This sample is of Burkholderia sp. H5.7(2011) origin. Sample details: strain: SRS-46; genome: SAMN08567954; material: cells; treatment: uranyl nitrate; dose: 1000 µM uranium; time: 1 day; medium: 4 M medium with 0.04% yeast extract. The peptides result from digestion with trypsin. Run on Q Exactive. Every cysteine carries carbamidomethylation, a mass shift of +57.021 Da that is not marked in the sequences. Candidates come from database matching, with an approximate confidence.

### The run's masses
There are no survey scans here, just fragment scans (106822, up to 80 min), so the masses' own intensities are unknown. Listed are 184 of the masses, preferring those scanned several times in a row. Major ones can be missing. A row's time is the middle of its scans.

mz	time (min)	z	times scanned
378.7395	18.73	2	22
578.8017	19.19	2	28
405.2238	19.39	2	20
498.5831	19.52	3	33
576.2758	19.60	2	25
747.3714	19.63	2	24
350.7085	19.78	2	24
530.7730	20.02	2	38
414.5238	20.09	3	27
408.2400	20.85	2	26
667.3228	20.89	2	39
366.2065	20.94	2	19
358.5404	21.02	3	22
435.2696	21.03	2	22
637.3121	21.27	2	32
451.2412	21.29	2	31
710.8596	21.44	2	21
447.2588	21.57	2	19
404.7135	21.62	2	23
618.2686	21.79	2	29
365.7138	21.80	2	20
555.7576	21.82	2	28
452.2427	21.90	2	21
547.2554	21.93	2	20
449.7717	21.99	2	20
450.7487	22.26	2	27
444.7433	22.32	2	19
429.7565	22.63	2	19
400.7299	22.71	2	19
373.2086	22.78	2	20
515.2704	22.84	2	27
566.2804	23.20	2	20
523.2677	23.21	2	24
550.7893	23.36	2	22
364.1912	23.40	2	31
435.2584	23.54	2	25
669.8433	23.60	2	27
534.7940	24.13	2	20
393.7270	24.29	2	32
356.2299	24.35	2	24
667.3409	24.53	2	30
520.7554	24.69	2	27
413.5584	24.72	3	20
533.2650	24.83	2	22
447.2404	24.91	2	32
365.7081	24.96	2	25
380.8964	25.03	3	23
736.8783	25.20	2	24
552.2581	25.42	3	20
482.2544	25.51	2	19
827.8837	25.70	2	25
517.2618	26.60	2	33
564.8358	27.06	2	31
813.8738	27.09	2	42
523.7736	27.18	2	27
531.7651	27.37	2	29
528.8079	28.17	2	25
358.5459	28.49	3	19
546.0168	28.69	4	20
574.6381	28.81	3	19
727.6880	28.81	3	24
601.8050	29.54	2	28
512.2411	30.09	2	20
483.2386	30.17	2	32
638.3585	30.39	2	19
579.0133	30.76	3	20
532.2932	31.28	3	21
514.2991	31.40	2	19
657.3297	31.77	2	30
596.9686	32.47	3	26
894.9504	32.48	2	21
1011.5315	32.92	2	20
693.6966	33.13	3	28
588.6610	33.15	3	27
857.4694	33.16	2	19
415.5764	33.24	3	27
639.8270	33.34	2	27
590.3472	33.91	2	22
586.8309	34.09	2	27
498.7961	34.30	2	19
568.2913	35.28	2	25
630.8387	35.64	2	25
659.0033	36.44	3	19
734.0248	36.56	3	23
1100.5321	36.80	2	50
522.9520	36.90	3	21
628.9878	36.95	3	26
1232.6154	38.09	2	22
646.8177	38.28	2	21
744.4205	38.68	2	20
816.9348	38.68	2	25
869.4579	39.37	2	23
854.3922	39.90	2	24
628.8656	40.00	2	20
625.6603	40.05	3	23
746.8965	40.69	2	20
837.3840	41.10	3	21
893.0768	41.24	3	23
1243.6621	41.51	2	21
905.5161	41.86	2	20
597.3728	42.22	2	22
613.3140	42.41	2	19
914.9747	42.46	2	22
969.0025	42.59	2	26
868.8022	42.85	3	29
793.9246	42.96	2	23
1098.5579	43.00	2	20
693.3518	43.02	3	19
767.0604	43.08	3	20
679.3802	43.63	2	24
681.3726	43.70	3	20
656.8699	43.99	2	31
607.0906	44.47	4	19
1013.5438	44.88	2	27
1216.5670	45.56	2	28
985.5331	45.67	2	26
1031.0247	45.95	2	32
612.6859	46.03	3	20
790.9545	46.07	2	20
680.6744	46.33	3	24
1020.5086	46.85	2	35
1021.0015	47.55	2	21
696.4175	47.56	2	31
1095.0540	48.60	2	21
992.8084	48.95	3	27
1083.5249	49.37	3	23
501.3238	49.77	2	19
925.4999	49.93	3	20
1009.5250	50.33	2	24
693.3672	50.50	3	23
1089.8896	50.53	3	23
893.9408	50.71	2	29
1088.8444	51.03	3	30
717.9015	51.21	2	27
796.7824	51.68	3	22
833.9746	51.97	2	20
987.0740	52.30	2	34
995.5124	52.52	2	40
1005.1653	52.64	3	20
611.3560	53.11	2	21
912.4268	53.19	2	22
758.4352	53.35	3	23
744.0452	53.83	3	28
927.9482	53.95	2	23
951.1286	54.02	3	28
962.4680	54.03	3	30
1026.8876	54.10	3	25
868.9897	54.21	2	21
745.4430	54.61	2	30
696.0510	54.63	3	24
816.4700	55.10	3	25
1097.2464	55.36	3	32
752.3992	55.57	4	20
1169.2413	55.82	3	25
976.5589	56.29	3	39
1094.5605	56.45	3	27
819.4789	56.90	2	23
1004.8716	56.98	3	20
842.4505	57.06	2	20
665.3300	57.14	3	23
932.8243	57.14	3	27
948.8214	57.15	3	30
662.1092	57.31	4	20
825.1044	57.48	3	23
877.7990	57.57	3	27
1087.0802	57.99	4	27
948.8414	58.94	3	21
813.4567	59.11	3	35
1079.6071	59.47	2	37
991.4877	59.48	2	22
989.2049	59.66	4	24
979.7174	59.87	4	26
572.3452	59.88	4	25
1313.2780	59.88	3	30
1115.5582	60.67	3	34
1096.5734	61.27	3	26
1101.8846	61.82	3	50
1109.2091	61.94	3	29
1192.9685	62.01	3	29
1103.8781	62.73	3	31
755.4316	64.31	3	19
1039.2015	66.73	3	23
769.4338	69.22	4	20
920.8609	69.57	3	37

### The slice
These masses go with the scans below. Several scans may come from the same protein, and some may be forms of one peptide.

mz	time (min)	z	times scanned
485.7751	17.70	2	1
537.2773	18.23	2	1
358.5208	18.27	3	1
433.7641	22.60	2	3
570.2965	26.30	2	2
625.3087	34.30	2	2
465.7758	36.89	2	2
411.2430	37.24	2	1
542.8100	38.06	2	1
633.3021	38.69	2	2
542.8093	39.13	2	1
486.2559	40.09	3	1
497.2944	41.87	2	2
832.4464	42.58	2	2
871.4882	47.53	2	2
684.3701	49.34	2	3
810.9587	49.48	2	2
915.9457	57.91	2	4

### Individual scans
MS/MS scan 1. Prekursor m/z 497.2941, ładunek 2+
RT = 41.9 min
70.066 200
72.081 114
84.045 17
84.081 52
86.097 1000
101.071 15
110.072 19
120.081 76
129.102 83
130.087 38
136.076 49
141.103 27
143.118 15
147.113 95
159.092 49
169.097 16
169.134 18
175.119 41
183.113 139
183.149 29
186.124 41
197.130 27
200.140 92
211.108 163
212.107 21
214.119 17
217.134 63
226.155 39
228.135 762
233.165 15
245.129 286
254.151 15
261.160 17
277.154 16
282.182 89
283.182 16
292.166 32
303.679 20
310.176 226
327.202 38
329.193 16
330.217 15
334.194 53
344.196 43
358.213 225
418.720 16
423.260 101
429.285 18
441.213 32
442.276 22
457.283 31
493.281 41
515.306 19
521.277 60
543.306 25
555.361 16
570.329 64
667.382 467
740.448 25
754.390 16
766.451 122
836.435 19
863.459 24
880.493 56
Peak labels: imm P 70.066 | imm V 72.081 | imm K-NH3 84.081 | imm L/I 86.097 | imm F 120.081 | y1-H2O 129.102 | y1-NH3 130.087 | imm Y 136.076 | y1 147.113 | internal VP-CO 169.134 | internal NV-CO 186.124 | internal VP 197.130 | a2 200.140 | b2-NH3 211.108 | internal NV 214.119 | internal PF-CO 217.134 | b2 228.135 | internal FI-CO 233.165 | internal PF 245.129 | internal FI 261.160 | y4-NH3²⁺ 277.154 | y2-H2O 292.166 | y2 310.176 | b3 327.202 | y5²⁺ 334.194 | internal VPF 344.196 | internal PFI 358.213 | y3 423.260 | internal VPFI 457.283 | internal PFIY 521.277 | y4 570.329 | y5 667.382 | y6 766.451 | y7-NH3 863.459 | y7 880.493
Call: LNVPFIYK [0.99]
Protein: 2-dehydro-3-deoxyphosphooctonate aldolase (kdsA, A0A0J5WNF6, Burkholderia cepacia)

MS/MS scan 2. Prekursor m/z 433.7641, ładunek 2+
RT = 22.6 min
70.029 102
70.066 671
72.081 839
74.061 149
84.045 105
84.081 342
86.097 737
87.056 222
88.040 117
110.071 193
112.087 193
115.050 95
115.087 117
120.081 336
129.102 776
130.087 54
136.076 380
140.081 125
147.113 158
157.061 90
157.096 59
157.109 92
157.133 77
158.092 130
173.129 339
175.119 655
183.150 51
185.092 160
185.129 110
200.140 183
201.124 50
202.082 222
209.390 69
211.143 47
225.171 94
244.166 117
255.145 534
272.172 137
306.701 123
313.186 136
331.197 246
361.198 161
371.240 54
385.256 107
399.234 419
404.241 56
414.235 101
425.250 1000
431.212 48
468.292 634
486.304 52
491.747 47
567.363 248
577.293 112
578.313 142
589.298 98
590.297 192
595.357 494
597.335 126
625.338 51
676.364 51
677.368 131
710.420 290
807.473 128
Peak labels: imm P 70.066 | imm V 72.081 | imm E-H2O 84.045 | imm L/I 86.097 | imm R-NH3 112.087 | y1-H2O 157.109 | y1-NH3 158.092 | y1 175.119 | y2-NH3 255.145 | y2 272.172 | y3 371.240 | b3 399.234 | precursor-NH3²⁺ 425.250 | y4 468.292 | a5 567.363 | b5 595.357 | y5 597.335 | y6 710.420
Call: RLEPVPR [0.99]
Protein: 2Fe-2S ferredoxin (VL15_38075, A0A0J5VW34, Burkholderia cepacia)

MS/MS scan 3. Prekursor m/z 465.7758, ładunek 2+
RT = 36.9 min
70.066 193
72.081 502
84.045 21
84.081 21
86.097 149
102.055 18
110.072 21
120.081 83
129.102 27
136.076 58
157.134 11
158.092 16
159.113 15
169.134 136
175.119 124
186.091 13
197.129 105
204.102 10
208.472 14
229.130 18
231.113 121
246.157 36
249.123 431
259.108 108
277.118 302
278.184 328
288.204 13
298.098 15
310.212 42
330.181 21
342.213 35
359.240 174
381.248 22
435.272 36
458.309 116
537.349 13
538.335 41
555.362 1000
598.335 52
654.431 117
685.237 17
Peak labels: imm P 70.066 | imm V 72.081 | imm E-H2O 84.045 | imm L/I 86.097 | a1 102.055 | imm F 120.081 | y1-NH3 158.092 | internal VP-CO 169.134 | y1 175.119 | internal VP 197.129 | y2-NH3 229.130 | y2 246.157 | a2 249.123 | b2-H2O 259.108 | b2 277.118 | y5²⁺ 278.184 | internal PVL 310.212 | y3-NH3 342.213 | y3 359.240 | internal PVLA 381.248 | y4 458.309 | y5-NH3 538.335 | y5 555.362 | y6 654.431
Call: EFVPVLAR [0.99]
Protein: 2-dehydro-3-deoxyphosphooctonate aldolase (kdsA, A0A0J5WNF6, Burkholderia cepacia)

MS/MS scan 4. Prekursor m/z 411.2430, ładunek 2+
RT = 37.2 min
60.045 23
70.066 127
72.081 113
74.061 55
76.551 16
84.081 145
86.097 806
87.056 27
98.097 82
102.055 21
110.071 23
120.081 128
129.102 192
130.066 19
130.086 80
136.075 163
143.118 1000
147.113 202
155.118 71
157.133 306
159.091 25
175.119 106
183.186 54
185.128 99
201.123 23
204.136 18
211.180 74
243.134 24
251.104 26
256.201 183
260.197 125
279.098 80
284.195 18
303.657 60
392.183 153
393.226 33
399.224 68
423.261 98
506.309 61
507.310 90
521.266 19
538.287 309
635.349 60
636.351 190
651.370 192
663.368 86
Peak labels: imm K-NH3 84.081 | imm L/I 86.097 | y1-H2O 129.102 | y1-NH3 130.086 | imm Y 136.075 | a2 143.118 | y1 147.113 | internal DY-CO 251.104 | a3 256.201 | y2 260.197 | internal DY 279.098 | b3 284.195 | internal IDY 392.183 | b4 399.224 | y3 423.261 | y4-NH3 521.266 | y4 538.287 | y5 651.370
Call: LGIDYLK [0.80]
Protein: Uncharacterized protein (WT26_00950, A0A1B4PL41, Burkholderia cepacia), if the peptide is right

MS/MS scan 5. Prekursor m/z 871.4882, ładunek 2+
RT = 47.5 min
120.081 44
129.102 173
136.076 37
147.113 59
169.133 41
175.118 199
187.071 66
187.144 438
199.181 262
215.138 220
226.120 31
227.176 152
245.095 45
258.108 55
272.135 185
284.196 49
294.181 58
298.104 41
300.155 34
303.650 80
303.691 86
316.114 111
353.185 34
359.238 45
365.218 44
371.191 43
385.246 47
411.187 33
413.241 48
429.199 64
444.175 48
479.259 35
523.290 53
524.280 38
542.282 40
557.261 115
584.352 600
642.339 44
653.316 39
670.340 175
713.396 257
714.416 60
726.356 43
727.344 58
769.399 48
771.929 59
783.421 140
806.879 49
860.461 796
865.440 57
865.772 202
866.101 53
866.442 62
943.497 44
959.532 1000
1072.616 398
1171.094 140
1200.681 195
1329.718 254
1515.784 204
Peak labels: imm F 120.081 | y1 175.118 | a2 199.181 | b2 227.176 | b3 284.196 | internal GEE-H2O 298.104 | internal LGE 300.155 | internal GEE 316.114 | y3 359.238 | a4 385.246 | b4 413.241 | internal LGEE 429.199 | b5-H2O 524.280 | b5 542.282 | y5 584.352 | y6 713.396 | y7 860.461 | y10 1200.681 | y11 1329.718 | y13 1515.784
Call: ILGEERIAFEPQALR [0.99]
Protein: DNA polymerase III subunit gamma/tau (dnaX, A0AA89CE79, Burkholderia cepacia)

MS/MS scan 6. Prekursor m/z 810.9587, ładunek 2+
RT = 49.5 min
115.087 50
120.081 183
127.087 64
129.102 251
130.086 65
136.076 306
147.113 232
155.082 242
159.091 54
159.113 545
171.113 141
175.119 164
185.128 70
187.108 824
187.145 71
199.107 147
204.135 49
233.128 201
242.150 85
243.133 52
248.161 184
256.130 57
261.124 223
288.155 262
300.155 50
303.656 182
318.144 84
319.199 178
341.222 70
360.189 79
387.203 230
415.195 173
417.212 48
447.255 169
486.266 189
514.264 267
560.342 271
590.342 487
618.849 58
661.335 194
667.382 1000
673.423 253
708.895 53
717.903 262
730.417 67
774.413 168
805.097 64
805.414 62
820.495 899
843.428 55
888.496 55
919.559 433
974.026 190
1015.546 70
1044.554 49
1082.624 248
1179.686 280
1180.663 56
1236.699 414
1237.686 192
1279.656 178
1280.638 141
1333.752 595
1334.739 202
Peak labels: imm F 120.081 | internal PG-CO 127.087 | y1-H2O 129.102 | y1-NH3 130.086 | imm Y 136.076 | y1 147.113 | internal PG 155.082 | a2 159.113 | internal TP-CO 171.113 | b2 187.108 | internal TP 199.107 | internal PY-CO 233.128 | internal LQ 242.150 | y2 248.161 | internal TPG 256.130 | internal PY 261.124 | b3 288.155 | internal GPY 318.144 | y3 319.199 | internal PYV 360.189 | internal PGPY 415.195 | internal GPYV 417.212 | y4 447.255 | internal PGPYV 514.264 | y5 560.342 | y10²⁺ 590.342 | y11²⁺ 618.849 | internal PGPYVF 661.335 | y12²⁺ 667.382 | y6 673.423 | y13-H2O²⁺ 708.895 | y13²⁺ 717.903 | y7 820.495 | y8 919.559 | y9 1082.624 | y10 1179.686 | y11 1236.699 | y12 1333.752
Call: SVTPGPYVFILQATK [0.99]
Protein: Threonylcarbamoyl-AMP synthase (C5615_29375, A0A2S8IEQ5, Burkholderia cepacia)

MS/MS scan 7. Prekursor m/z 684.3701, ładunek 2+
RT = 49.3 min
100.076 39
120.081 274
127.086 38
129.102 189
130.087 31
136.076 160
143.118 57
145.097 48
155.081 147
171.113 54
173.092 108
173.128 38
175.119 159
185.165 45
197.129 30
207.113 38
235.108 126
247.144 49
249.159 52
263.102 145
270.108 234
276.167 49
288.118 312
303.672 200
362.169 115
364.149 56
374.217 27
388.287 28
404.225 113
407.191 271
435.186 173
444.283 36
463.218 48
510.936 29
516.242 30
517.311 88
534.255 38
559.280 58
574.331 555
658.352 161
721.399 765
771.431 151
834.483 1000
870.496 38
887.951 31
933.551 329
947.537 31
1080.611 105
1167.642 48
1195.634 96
Peak labels: imm F 120.081 | internal GL-CO 143.118 | a2 145.097 | b2-H2O 155.081 | internal GL 171.113 | b2 173.092 | y1 175.119 | internal DF-CO 235.108 | internal FV 247.144 | internal DF 263.102 | b3-H2O 270.108 | y2 276.167 | b3 288.118 | internal DFV 362.169 | internal TDF 364.149 | y3 404.225 | a4 407.191 | b4 435.186 | internal TDFV 463.218 | b5-H2O 516.242 | y4 517.311 | b5 534.255 | y5 574.331 | y6 721.399 | y7 834.483 | y8 933.551 | y9 1080.611
Call: ATDFVLFGLQTR [0.99]
Protein: 2Fe-2S ferredoxin (VL15_38075, A0A0J5VW34, Burkholderia cepacia)

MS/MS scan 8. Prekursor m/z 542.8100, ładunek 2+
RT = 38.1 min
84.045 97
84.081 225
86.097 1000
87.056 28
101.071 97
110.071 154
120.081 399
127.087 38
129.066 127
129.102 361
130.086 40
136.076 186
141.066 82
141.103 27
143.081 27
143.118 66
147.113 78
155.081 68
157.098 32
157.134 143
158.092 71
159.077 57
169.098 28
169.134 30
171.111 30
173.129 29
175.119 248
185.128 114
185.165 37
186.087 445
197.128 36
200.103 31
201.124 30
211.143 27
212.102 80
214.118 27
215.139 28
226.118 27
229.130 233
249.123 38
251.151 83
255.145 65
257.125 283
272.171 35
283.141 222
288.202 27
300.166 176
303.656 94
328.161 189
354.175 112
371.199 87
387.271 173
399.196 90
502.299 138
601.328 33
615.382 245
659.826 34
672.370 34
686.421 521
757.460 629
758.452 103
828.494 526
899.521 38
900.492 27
Peak labels: imm L/I 86.097 | a2 101.071 | b2 129.066 | internal AA 143.081 | internal AL-CO 157.134 | a3 158.092 | y1 175.119 | internal AL 185.128 | b3 186.087 | internal GAA 200.103 | internal AAA 214.118 | a4 229.130 | b4 257.125 | y2 288.202 | a5 300.166 | b5 328.161 | y3 387.271 | b6 399.196 | y4 502.299 | y5 615.382 | y6 686.421 | y7 757.460 | y8 828.494 | y9 899.521
Call: AGGAAAALDVLR [0.99]
Protein: DNA polymerase III subunit gamma/tau (dnaX, A0AA89CE79, Burkholderia cepacia)

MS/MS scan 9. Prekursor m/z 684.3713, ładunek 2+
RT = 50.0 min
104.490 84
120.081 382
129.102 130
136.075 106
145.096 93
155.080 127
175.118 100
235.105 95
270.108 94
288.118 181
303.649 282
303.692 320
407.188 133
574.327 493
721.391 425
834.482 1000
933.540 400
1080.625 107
Same precursor as scan 7. The peaks in common include scan 7's b3, y1, y5, y6, y7, y8 and y9.
Peak labels: imm F 120.081 | a2 145.096 | b2-H2O 155.080 | y1 175.118 | b3-H2O 270.108 | b3 288.118 | y5 574.327 | y6 721.391 | y7 834.482 | y8 933.540 | y9 1080.625
Call: ATDFVLFGLQTR [0.99]
Protein: 2Fe-2S ferredoxin (VL15_38075, A0A0J5VW34, Burkholderia cepacia)

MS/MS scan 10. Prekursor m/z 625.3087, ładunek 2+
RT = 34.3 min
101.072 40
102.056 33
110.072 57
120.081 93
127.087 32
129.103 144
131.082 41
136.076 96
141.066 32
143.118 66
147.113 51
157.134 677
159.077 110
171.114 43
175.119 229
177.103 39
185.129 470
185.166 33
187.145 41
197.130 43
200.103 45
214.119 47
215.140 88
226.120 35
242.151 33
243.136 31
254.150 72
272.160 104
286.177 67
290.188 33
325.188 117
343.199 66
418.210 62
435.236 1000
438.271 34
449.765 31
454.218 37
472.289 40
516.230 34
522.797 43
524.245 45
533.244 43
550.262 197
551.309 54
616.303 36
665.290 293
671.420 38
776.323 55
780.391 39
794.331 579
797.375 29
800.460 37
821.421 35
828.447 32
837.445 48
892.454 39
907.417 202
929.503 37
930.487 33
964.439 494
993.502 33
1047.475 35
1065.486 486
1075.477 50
Peak labels: imm E 102.056 | internal TG-CO 131.082 | imm Y 136.076 | internal TG-H2O 141.066 | internal GL-CO 143.118 | a2 157.134 | internal TG 159.077 | internal GL 171.114 | y1 175.119 | b2 185.129 | internal LT-CO 187.145 | internal LT-H2O 197.130 | internal LT 215.140 | internal LE 243.136 | internal LTG-H2O 254.150 | internal LTG 272.160 | b3 286.177 | b4-H2O 325.188 | b4 343.199 | y3-NH3 418.210 | y3 435.236 | b5-H2O 438.271 | y9-H2O²⁺ 524.245 | y9²⁺ 533.244 | y4 550.262 | precursor-H2O²⁺ 616.303 | y5 665.290 | y6-H2O 776.323 | y6 794.331 | b8-H2O 797.375 | y7 907.417 | y8 964.439 | y9-H2O 1047.475 | y9 1065.486
Call: ALTGLEDDPYR [0.99]
Protein: Chromosome partitioning protein ParB (DM43_3415, A0AA89CEM4, Burkholderia cepacia)

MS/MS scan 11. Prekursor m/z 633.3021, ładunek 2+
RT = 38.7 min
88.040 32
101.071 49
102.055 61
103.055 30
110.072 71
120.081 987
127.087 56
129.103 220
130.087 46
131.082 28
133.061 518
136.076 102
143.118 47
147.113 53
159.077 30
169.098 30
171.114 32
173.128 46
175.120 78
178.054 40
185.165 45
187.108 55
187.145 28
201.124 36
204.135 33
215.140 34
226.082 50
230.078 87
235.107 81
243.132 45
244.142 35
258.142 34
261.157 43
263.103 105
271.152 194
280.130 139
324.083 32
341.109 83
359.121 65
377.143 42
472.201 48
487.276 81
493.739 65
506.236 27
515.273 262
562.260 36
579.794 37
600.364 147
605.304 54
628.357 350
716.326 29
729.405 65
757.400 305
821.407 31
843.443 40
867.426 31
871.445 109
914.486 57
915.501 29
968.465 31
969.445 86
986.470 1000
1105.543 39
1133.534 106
Peak labels: imm D 88.040 | imm E 102.055 | imm F 120.081 | y1 133.061 | internal ND 230.078 | y2-NH3 263.103 | b2 271.152 | y2 280.130 | internal END-H2O 341.109 | internal END 359.121 | y3-H2O 377.143 | internal LEND 472.201 | a4 487.276 | b8²⁺ 493.739 | b4 515.273 | a5 600.364 | b5 628.357 | internal PFLEND 716.326 | a6 729.405 | b6 757.400 | a7 843.443 | b7 871.445 | b8-H2O 968.465 | b8-NH3 969.445 | b8 986.470 | a9 1105.543 | b9 1133.534
Call: RNPFLENDFN [0.99]
Protein: 2-dehydro-3-deoxyphosphooctonate aldolase (kdsA, A0A0J5WNF6, Burkholderia cepacia)

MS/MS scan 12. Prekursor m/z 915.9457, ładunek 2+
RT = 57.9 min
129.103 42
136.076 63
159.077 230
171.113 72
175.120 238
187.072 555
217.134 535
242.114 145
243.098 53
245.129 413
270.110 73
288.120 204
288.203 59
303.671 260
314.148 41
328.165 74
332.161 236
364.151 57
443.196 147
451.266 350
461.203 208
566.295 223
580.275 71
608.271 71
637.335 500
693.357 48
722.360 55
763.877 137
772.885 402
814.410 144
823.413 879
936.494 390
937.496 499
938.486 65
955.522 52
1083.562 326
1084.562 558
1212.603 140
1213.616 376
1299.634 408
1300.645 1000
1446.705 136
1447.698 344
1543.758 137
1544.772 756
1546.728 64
Peak labels: imm Y 136.076 | a2 159.077 | y1 175.120 | b2 187.072 | internal PF-CO 217.134 | internal PF 245.129 | b3-H2O 270.110 | b3 288.120 | y2 288.203 | internal PFS-H2O 314.148 | internal PFS 332.161 | internal FSE 364.151 | y3 451.266 | internal PFSE 461.203 | y4 566.295 | internal PFSEF 608.271 | y5 637.335 | y12-NH3²⁺ 763.877 | y6 823.413 | y7 936.494 | y8 1083.562 | y9 1212.603 | y10 1299.634 | y11 1446.705 | y12 1543.758
Call: DATPFSEFLWADYLR [0.99]
Protein: Chromosome partitioning protein ParB (DM43_3415, A0AA89CEM4, Burkholderia cepacia)

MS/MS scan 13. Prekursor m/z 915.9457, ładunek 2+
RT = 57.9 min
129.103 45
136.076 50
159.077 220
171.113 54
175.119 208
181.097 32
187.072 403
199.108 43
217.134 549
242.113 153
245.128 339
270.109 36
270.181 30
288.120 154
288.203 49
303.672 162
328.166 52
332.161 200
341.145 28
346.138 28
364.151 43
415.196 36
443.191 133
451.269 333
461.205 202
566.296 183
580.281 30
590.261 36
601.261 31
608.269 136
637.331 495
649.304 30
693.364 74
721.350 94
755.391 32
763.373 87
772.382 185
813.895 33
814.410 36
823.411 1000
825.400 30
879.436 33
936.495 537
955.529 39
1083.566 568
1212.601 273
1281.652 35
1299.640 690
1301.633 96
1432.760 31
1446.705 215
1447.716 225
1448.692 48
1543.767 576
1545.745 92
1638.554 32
The same precursor as scan 12 and at about the same time. Recurring here: that scan's y5, y6, y7, y8, y9, y10, y11 and y12.
Peak labels: imm Y 136.076 | a2 159.077 | internal TP-CO 171.113 | y1 175.119 | internal TP-H2O 181.097 | b2 187.072 | internal TP 199.108 | internal PF-CO 217.134 | internal PF 245.128 | b3-H2O 270.109 | b3 288.120 | y2 288.203 | internal PFS 332.161 | internal FSE-H2O 346.138 | internal FSE 364.151 | y3 451.269 | internal PFSE 461.205 | y4 566.296 | b6-H2O 601.261 | internal PFSEF 608.269 | y5 637.331 | y12-H2O²⁺ 763.373 | y12²⁺ 772.382 | y13-H2O²⁺ 813.895 | y6 823.411 | y7 936.495 | y8 1083.566 | y9 1212.601 | y10 1299.640 | y11 1446.705 | y11 isotope 1447.716 | y12 1543.767
Call: DATPFSEFLWADYLR [0.99]
Protein: Chromosome partitioning protein ParB (DM43_3415, A0AA89CEM4, Burkholderia cepacia)

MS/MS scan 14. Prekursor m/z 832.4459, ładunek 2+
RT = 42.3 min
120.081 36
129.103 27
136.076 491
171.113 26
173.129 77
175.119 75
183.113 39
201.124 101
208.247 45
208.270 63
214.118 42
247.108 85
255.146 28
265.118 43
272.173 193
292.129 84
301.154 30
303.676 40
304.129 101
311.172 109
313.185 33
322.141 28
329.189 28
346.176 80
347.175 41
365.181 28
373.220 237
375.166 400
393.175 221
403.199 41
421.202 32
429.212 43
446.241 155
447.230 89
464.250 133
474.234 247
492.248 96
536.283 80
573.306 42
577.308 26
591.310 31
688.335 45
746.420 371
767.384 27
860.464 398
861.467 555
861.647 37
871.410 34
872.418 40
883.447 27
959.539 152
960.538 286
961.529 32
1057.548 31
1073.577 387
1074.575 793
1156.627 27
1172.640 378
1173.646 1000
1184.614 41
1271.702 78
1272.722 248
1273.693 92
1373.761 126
Peak labels: imm Y 136.076 | internal TV-CO 173.129 | y1 175.119 | internal TV-H2O 183.113 | internal TV 201.124 | internal VN 214.118 | internal YT-H2O 247.108 | y2-NH3 255.146 | internal YT 265.118 | y2 272.173 | b3 292.129 | internal GYT-H2O 304.129 | internal VNP 311.172 | internal VVN 313.185 | internal GYT 322.141 | a4 365.181 | y3 373.220 | b4-H2O 375.166 | b4 393.175 | a5 464.250 | b5-H2O 474.234 | b5 492.248 | y4 536.283 | b6-H2O 573.306 | b6 591.310 | b7-NH3 688.335 | y6 746.420 | y7 860.464 | y8 959.539 | y9 1073.577 | y10 1172.640 | y11 1271.702
Call: AGYTVVNVNPLYTPR [0.99]
Protein: Long-chain-fatty-acid--CoA ligase (DF015_14610, A0AB74DB94, Burkholderia ubonensis)

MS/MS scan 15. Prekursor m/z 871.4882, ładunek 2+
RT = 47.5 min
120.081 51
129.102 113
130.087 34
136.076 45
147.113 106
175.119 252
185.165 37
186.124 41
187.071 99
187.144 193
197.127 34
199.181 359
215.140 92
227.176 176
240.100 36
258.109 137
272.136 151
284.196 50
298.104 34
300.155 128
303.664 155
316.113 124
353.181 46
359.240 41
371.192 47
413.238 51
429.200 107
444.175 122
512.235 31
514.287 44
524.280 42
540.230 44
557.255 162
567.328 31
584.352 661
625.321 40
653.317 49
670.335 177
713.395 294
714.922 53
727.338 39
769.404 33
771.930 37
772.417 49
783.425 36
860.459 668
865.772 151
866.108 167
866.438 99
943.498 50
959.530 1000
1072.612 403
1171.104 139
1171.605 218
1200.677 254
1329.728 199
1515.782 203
Same precursor as scan 5 and at about the same time. Recurring here: that scan's y1, y3, y5, y6, y7, y10, y11 and y13.
Peak labels: imm F 120.081 | y1 175.119 | internal GE 187.071 | a2 199.181 | b2 227.176 | b3 284.196 | internal GEE-H2O 298.104 | internal LGE 300.155 | internal GEE 316.113 | y3 359.240 | b4 413.238 | internal LGEE 429.200 | y9-NH3²⁺ 514.287 | y5-NH3 567.328 | y5 584.352 | y6 713.395 | y7 860.459 | y10 1200.677 | y11 1329.728 | y13 1515.782
Call: ILGEERIAFEPQALR [0.99]
Protein: DNA polymerase III subunit gamma/tau (dnaX, A0AA89CE79, Burkholderia cepacia)

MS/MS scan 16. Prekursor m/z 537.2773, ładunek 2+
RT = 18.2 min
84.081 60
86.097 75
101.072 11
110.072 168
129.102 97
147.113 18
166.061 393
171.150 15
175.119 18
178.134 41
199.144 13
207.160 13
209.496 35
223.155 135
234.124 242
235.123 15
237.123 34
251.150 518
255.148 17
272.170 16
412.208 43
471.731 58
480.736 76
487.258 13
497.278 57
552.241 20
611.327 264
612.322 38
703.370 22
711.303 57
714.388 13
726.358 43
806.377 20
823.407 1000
Peak labels: imm L/I 86.097 | imm Q 101.072 | imm H 110.072 | y1 175.119 | a2 223.155 | b2 251.150 | y2-NH3 255.148 | y2 272.170 | y7²⁺ 412.208 | y8-H2O²⁺ 471.731 | y8²⁺ 480.736 | y4 497.278 | internal PDNPQ 552.241 | y5 611.327 | y6 726.358 | y7-NH3 806.377 | y7 823.407
Call: IHPDNPQPR [0.99]
Protein: Threonylcarbamoyl-AMP synthase (C5615_29375, A0A2S8IEQ5, Burkholderia cepacia)

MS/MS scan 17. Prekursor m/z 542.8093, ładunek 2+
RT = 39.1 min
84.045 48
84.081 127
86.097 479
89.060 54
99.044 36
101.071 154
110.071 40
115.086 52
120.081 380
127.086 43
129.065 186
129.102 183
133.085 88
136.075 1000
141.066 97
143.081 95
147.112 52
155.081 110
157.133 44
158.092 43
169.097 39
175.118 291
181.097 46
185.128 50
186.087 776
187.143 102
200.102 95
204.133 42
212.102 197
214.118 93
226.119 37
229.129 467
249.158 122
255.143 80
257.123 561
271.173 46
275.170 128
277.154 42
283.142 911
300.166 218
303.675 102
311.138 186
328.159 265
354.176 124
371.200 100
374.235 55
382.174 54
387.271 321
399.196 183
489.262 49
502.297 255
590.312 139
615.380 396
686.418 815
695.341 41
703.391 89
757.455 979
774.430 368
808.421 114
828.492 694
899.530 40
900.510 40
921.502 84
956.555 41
The same precursor as scan 8. Shared peaks include that scan's y1, y3, y4, y5, y6, y7, y8 and y9.
Peak labels: imm L/I 86.097 | a2 101.071 | internal AA-CO 115.086 | b2 129.065 | internal AA 143.081 | internal AL-CO 157.133 | a3 158.092 | y1 175.118 | internal AL 185.128 | b3 186.087 | internal GAA 200.102 | internal AAA 214.118 | a4 229.129 | b4 257.123 | y2-NH3 271.173 | a5 300.166 | b5 328.159 | a6 371.200 | y3 387.271 | b6 399.196 | y4 502.297 | y5 615.380 | y6 686.418 | y7 757.455 | y8 828.492 | y9 899.530 | y10 956.555
Call: AGGAAAALDVLR [0.99]
Protein: DNA polymerase III subunit gamma/tau (dnaX, A0AA89CE79, Burkholderia cepacia)

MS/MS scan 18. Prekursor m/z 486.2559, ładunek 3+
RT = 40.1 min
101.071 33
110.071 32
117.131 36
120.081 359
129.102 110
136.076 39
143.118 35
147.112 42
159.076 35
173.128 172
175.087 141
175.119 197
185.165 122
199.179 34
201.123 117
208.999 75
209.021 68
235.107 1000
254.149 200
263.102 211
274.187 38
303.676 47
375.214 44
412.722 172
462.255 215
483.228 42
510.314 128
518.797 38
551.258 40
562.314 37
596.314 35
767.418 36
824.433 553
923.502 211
Peak labels: imm Q 101.071 | imm H 110.071 | imm F 120.081 | internal AS 159.076 | internal SL-CO 173.128 | y1 175.119 | internal SL 201.123 | a2 235.107 | b2 263.102 | y2 274.187 | y10³⁺ 375.214 | y7²⁺ 412.722 | y8²⁺ 462.255 | y4 510.314 | y9²⁺ 518.797 | y10²⁺ 562.314 | y6 767.418 | y7 824.433 | y8 923.502
Call: DFASLVGQEHVVR [0.99]
Protein: DNA polymerase III subunit gamma/tau (dnaX, A0AA89CE79, Burkholderia cepacia)

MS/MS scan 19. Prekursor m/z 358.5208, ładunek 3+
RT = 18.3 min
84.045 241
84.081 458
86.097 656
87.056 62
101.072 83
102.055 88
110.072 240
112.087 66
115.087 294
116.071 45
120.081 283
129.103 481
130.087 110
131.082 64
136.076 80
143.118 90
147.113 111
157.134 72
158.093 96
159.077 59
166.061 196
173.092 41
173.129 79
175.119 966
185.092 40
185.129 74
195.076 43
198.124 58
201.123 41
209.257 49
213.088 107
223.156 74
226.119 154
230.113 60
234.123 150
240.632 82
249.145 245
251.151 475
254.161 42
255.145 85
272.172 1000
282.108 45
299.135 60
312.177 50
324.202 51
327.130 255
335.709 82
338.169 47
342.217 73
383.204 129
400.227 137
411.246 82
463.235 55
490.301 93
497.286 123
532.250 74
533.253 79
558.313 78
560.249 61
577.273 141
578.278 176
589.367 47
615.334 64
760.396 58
The same neutral mass as scan 16, at another charge and at about the same time. Shared peaks include scan 16's b2, y1, y2 and y4.
Peak labels: imm Q-NH3 84.045 | imm L/I 86.097 | imm N 87.056 | imm Q 101.072 | imm H 110.072 | imm R-NH3 112.087 | y1-NH3 158.093 | y1 175.119 | internal PD-CO 185.092 | internal PQ-CO 198.124 | internal PD 213.088 | a2 223.156 | internal PQ 226.119 | y4-NH3²⁺ 240.632 | y4²⁺ 249.145 | b2 251.151 | y2-H2O 254.161 | y2-NH3 255.145 | y2 272.172 | internal PDN 327.130 | y3-NH3 383.204 | y3 400.227 | b4 463.235 | y4 497.286 | b5-NH3 560.249 | b5 577.273
Call: IHPDNPQPR [0.99]
Protein: Threonylcarbamoyl-AMP synthase (C5615_29375, A0A2S8IEQ5, Burkholderia cepacia)

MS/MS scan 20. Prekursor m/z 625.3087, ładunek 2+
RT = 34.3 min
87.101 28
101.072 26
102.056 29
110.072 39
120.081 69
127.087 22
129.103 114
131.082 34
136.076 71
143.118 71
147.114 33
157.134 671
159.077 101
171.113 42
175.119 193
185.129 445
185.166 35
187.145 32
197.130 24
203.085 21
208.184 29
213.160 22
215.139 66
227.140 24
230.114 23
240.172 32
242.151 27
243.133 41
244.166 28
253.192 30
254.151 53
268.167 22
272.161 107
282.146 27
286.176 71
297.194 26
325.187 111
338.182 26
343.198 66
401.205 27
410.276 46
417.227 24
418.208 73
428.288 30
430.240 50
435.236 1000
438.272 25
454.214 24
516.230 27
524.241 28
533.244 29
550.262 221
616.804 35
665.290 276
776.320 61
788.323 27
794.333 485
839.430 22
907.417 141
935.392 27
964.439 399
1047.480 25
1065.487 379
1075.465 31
Same precursor as scan 10 and at about the same time. The peaks in common include scan 10's y3, y4, y5, y6, y7, y8, y9 and y9²⁺.
Peak labels: imm E 102.056 | internal TG-CO 131.082 | imm Y 136.076 | internal GL-CO 143.118 | a2 157.134 | internal TG 159.077 | internal GL 171.113 | y1 175.119 | b2 185.129 | internal LT-CO 187.145 | internal LT-H2O 197.130 | internal LT 215.139 | internal LE 243.133 | internal LTG-H2O 254.151 | b3-H2O 268.167 | internal LTG 272.161 | b3 286.176 | b4-H2O 325.187 | y2 338.182 | b4 343.198 | internal TGLE 401.205 | y3-H2O 417.227 | y3-NH3 418.208 | y3 435.236 | b5-H2O 438.272 | y7²⁺ 454.214 | y9-H2O²⁺ 524.241 | y9²⁺ 533.244 | y4 550.262 | y5 665.290 | y6-H2O 776.320 | y6 794.333 | y7 907.417 | y8 964.439 | y9-H2O 1047.480 | y9 1065.487
Call: ALTGLEDDPYR [0.99]
Protein: Chromosome partitioning protein ParB (DM43_3415, A0AA89CEM4, Burkholderia cepacia)

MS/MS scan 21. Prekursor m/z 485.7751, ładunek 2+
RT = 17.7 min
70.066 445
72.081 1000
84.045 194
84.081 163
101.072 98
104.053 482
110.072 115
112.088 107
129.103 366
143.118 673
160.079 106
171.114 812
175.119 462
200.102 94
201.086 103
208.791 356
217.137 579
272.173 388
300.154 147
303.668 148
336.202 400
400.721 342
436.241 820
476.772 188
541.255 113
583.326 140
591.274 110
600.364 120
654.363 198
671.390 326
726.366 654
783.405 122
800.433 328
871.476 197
Peak labels: imm P 70.066 | imm V 72.081 | imm E-H2O 84.045 | imm R-NH3 112.088 | a2 143.118 | b2 171.114 | y1 175.119 | internal AE 201.086 | y2 272.173 | b3 300.154 | y6²⁺ 336.202 | y7²⁺ 400.721 | y8²⁺ 436.241 | precursor-H2O²⁺ 476.772 | y5-NH3 583.326 | y5 600.364 | y6-NH3 654.363 | y6 671.390 | y7-NH3 783.405 | y7 800.433 | y8 871.476
Call: VAEATARPR [0.99]
Protein: a variant or close relative of 2Fe-2S ferredoxin (VL15_38075, A0A0J5VW34, Burkholderia cepacia)

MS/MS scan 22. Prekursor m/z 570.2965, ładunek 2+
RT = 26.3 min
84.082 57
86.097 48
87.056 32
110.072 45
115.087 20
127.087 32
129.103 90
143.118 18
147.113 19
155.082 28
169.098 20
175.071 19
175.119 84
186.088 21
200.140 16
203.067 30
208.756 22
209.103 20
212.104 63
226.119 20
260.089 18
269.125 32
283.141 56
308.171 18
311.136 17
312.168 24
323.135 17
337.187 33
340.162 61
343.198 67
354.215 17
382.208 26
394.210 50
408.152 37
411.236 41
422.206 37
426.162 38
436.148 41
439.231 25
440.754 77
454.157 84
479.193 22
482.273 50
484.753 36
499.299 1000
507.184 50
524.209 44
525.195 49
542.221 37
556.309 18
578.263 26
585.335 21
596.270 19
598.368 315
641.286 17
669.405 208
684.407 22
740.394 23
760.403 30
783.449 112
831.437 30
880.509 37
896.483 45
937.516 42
Peak labels: imm L/I 86.097 | imm N 87.056 | internal GP-CO 127.087 | internal GP 155.082 | a2 175.071 | y1 175.119 | internal NA 186.088 | b2 203.067 | internal PN 212.104 | b3 260.089 | internal GPN 269.125 | internal PNA 283.141 | internal GPNA 340.162 | internal PNAV 382.208 | y8²⁺ 440.754 | b5-NH3 454.157 | y4-NH3 482.273 | y4 499.299 | b6-H2O 524.209 | b6-NH3 525.195 | b6 542.221 | y5 598.368 | b7 641.286 | y6 669.405 | y7 783.449 | y8 880.509 | y9 937.516
Call: SDGPNAVPLNR [0.99]
Protein: 2-dehydro-3-deoxyphosphooctonate aldolase (kdsA, A0A0J5WNF6, Burkholderia cepacia)

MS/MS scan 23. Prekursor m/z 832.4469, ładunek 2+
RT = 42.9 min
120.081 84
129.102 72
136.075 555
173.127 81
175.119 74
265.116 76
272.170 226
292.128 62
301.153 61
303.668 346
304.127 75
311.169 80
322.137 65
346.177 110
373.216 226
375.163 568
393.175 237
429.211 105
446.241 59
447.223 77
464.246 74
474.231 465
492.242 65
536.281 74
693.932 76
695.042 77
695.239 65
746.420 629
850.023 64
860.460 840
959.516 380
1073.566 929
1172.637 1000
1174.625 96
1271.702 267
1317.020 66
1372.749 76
The same precursor as scan 14. Shared peaks include that scan's y2, y3, y4, y6, y7, y9, y10 and y11.
Peak labels: imm Y 136.075 | y1 175.119 | internal YT 265.116 | y2 272.170 | b3 292.128 | internal GYT-H2O 304.127 | internal VNP 311.169 | internal GYT 322.137 | y3 373.216 | b4-H2O 375.163 | b4 393.175 | a5 464.246 | b5-H2O 474.231 | b5 492.242 | y4 536.281 | y6 746.420 | y7 860.460 | y8 959.516 | y9 1073.566 | y10 1172.637 | y11 1271.702 | y12 1372.749
Call: AGYTVVNVNPLYTPR [0.99]
Protein: Long-chain-fatty-acid--CoA ligase (DF015_14610, A0AB74DB94, Burkholderia ubonensis)

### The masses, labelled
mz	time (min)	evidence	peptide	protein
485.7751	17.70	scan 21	VAEATARPR	a variant or close relative of 2Fe-2S ferredoxin (A0A0J5VW34)
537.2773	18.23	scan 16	IHPDNPQPR	Threonylcarbamoyl-AMP synthase (A0A2S8IEQ5)
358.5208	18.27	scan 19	IHPDNPQPR	Threonylcarbamoyl-AMP synthase (A0A2S8IEQ5)
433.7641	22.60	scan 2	RLEPVPR	2Fe-2S ferredoxin (A0A0J5VW34)
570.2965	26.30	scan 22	SDGPNAVPLNR	kdsA
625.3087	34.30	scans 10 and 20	ALTGLEDDPYR	Chromosome partitioning protein ParB (A0AA89CEM4)
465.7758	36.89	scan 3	EFVPVLAR	kdsA
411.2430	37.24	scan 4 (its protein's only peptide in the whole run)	LGIDYLK (uncertain)	Uncharacterized protein (A0A1B4PL41), if the peptide is right (rests on one peptide)
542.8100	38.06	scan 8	AGGAAAALDVLR	dnaX
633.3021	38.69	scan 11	RNPFLENDFN	kdsA
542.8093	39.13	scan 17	AGGAAAALDVLR	dnaX
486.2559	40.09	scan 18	DFASLVGQEHVVR	dnaX
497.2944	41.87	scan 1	LNVPFIYK	kdsA
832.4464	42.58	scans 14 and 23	AGYTVVNVNPLYTPR	Long-chain-fatty-acid--CoA ligase (A0AB74DB94)
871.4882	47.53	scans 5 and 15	ILGEERIAFEPQALR	dnaX
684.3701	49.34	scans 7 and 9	ATDFVLFGLQTR	2Fe-2S ferredoxin (A0A0J5VW34)
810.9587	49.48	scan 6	SVTPGPYVFILQATK	Threonylcarbamoyl-AMP synthase (A0A2S8IEQ5)
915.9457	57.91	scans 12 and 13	DATPFSEFLWADYLR	Chromosome partitioning protein ParB (A0AA89CEM4)

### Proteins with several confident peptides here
- Scans 1, 3, 11 and 22: 4 peptides of 2-dehydro-3-deoxyphosphooctonate aldolase (kdsA, A0A0J5WNF6, Burkholderia cepacia). These scans cover residues 43-50, 218-225, 248-258 and 275-284 of its 284 residues.
- Scans 2, 7, 9 and 21: 3 peptides of 2Fe-2S ferredoxin (VL15_38075, A0A0J5VW34, Burkholderia cepacia) or of its close relatives.
- Scans 5, 8, 15, 17 and 18: 3 peptides of DNA polymerase III subunit gamma/tau (dnaX, A0AA89CE79, Burkholderia cepacia). These scans cover residues 14-26, 190-204 and 517-528 of its 788 residues.
- Scans 6, 16 and 19: 2 peptides of Threonylcarbamoyl-AMP synthase (C5615_29375, A0A2S8IEQ5, Burkholderia cepacia). These scans cover residues 7-15 and 91-105 of its 210 residues.
- Scans 10, 12, 13 and 20: 2 peptides of Chromosome partitioning protein ParB (DM43_3415, A0AA89CEM4, Burkholderia cepacia). These scans cover residues 127-137 and 152-166 of its 208 residues.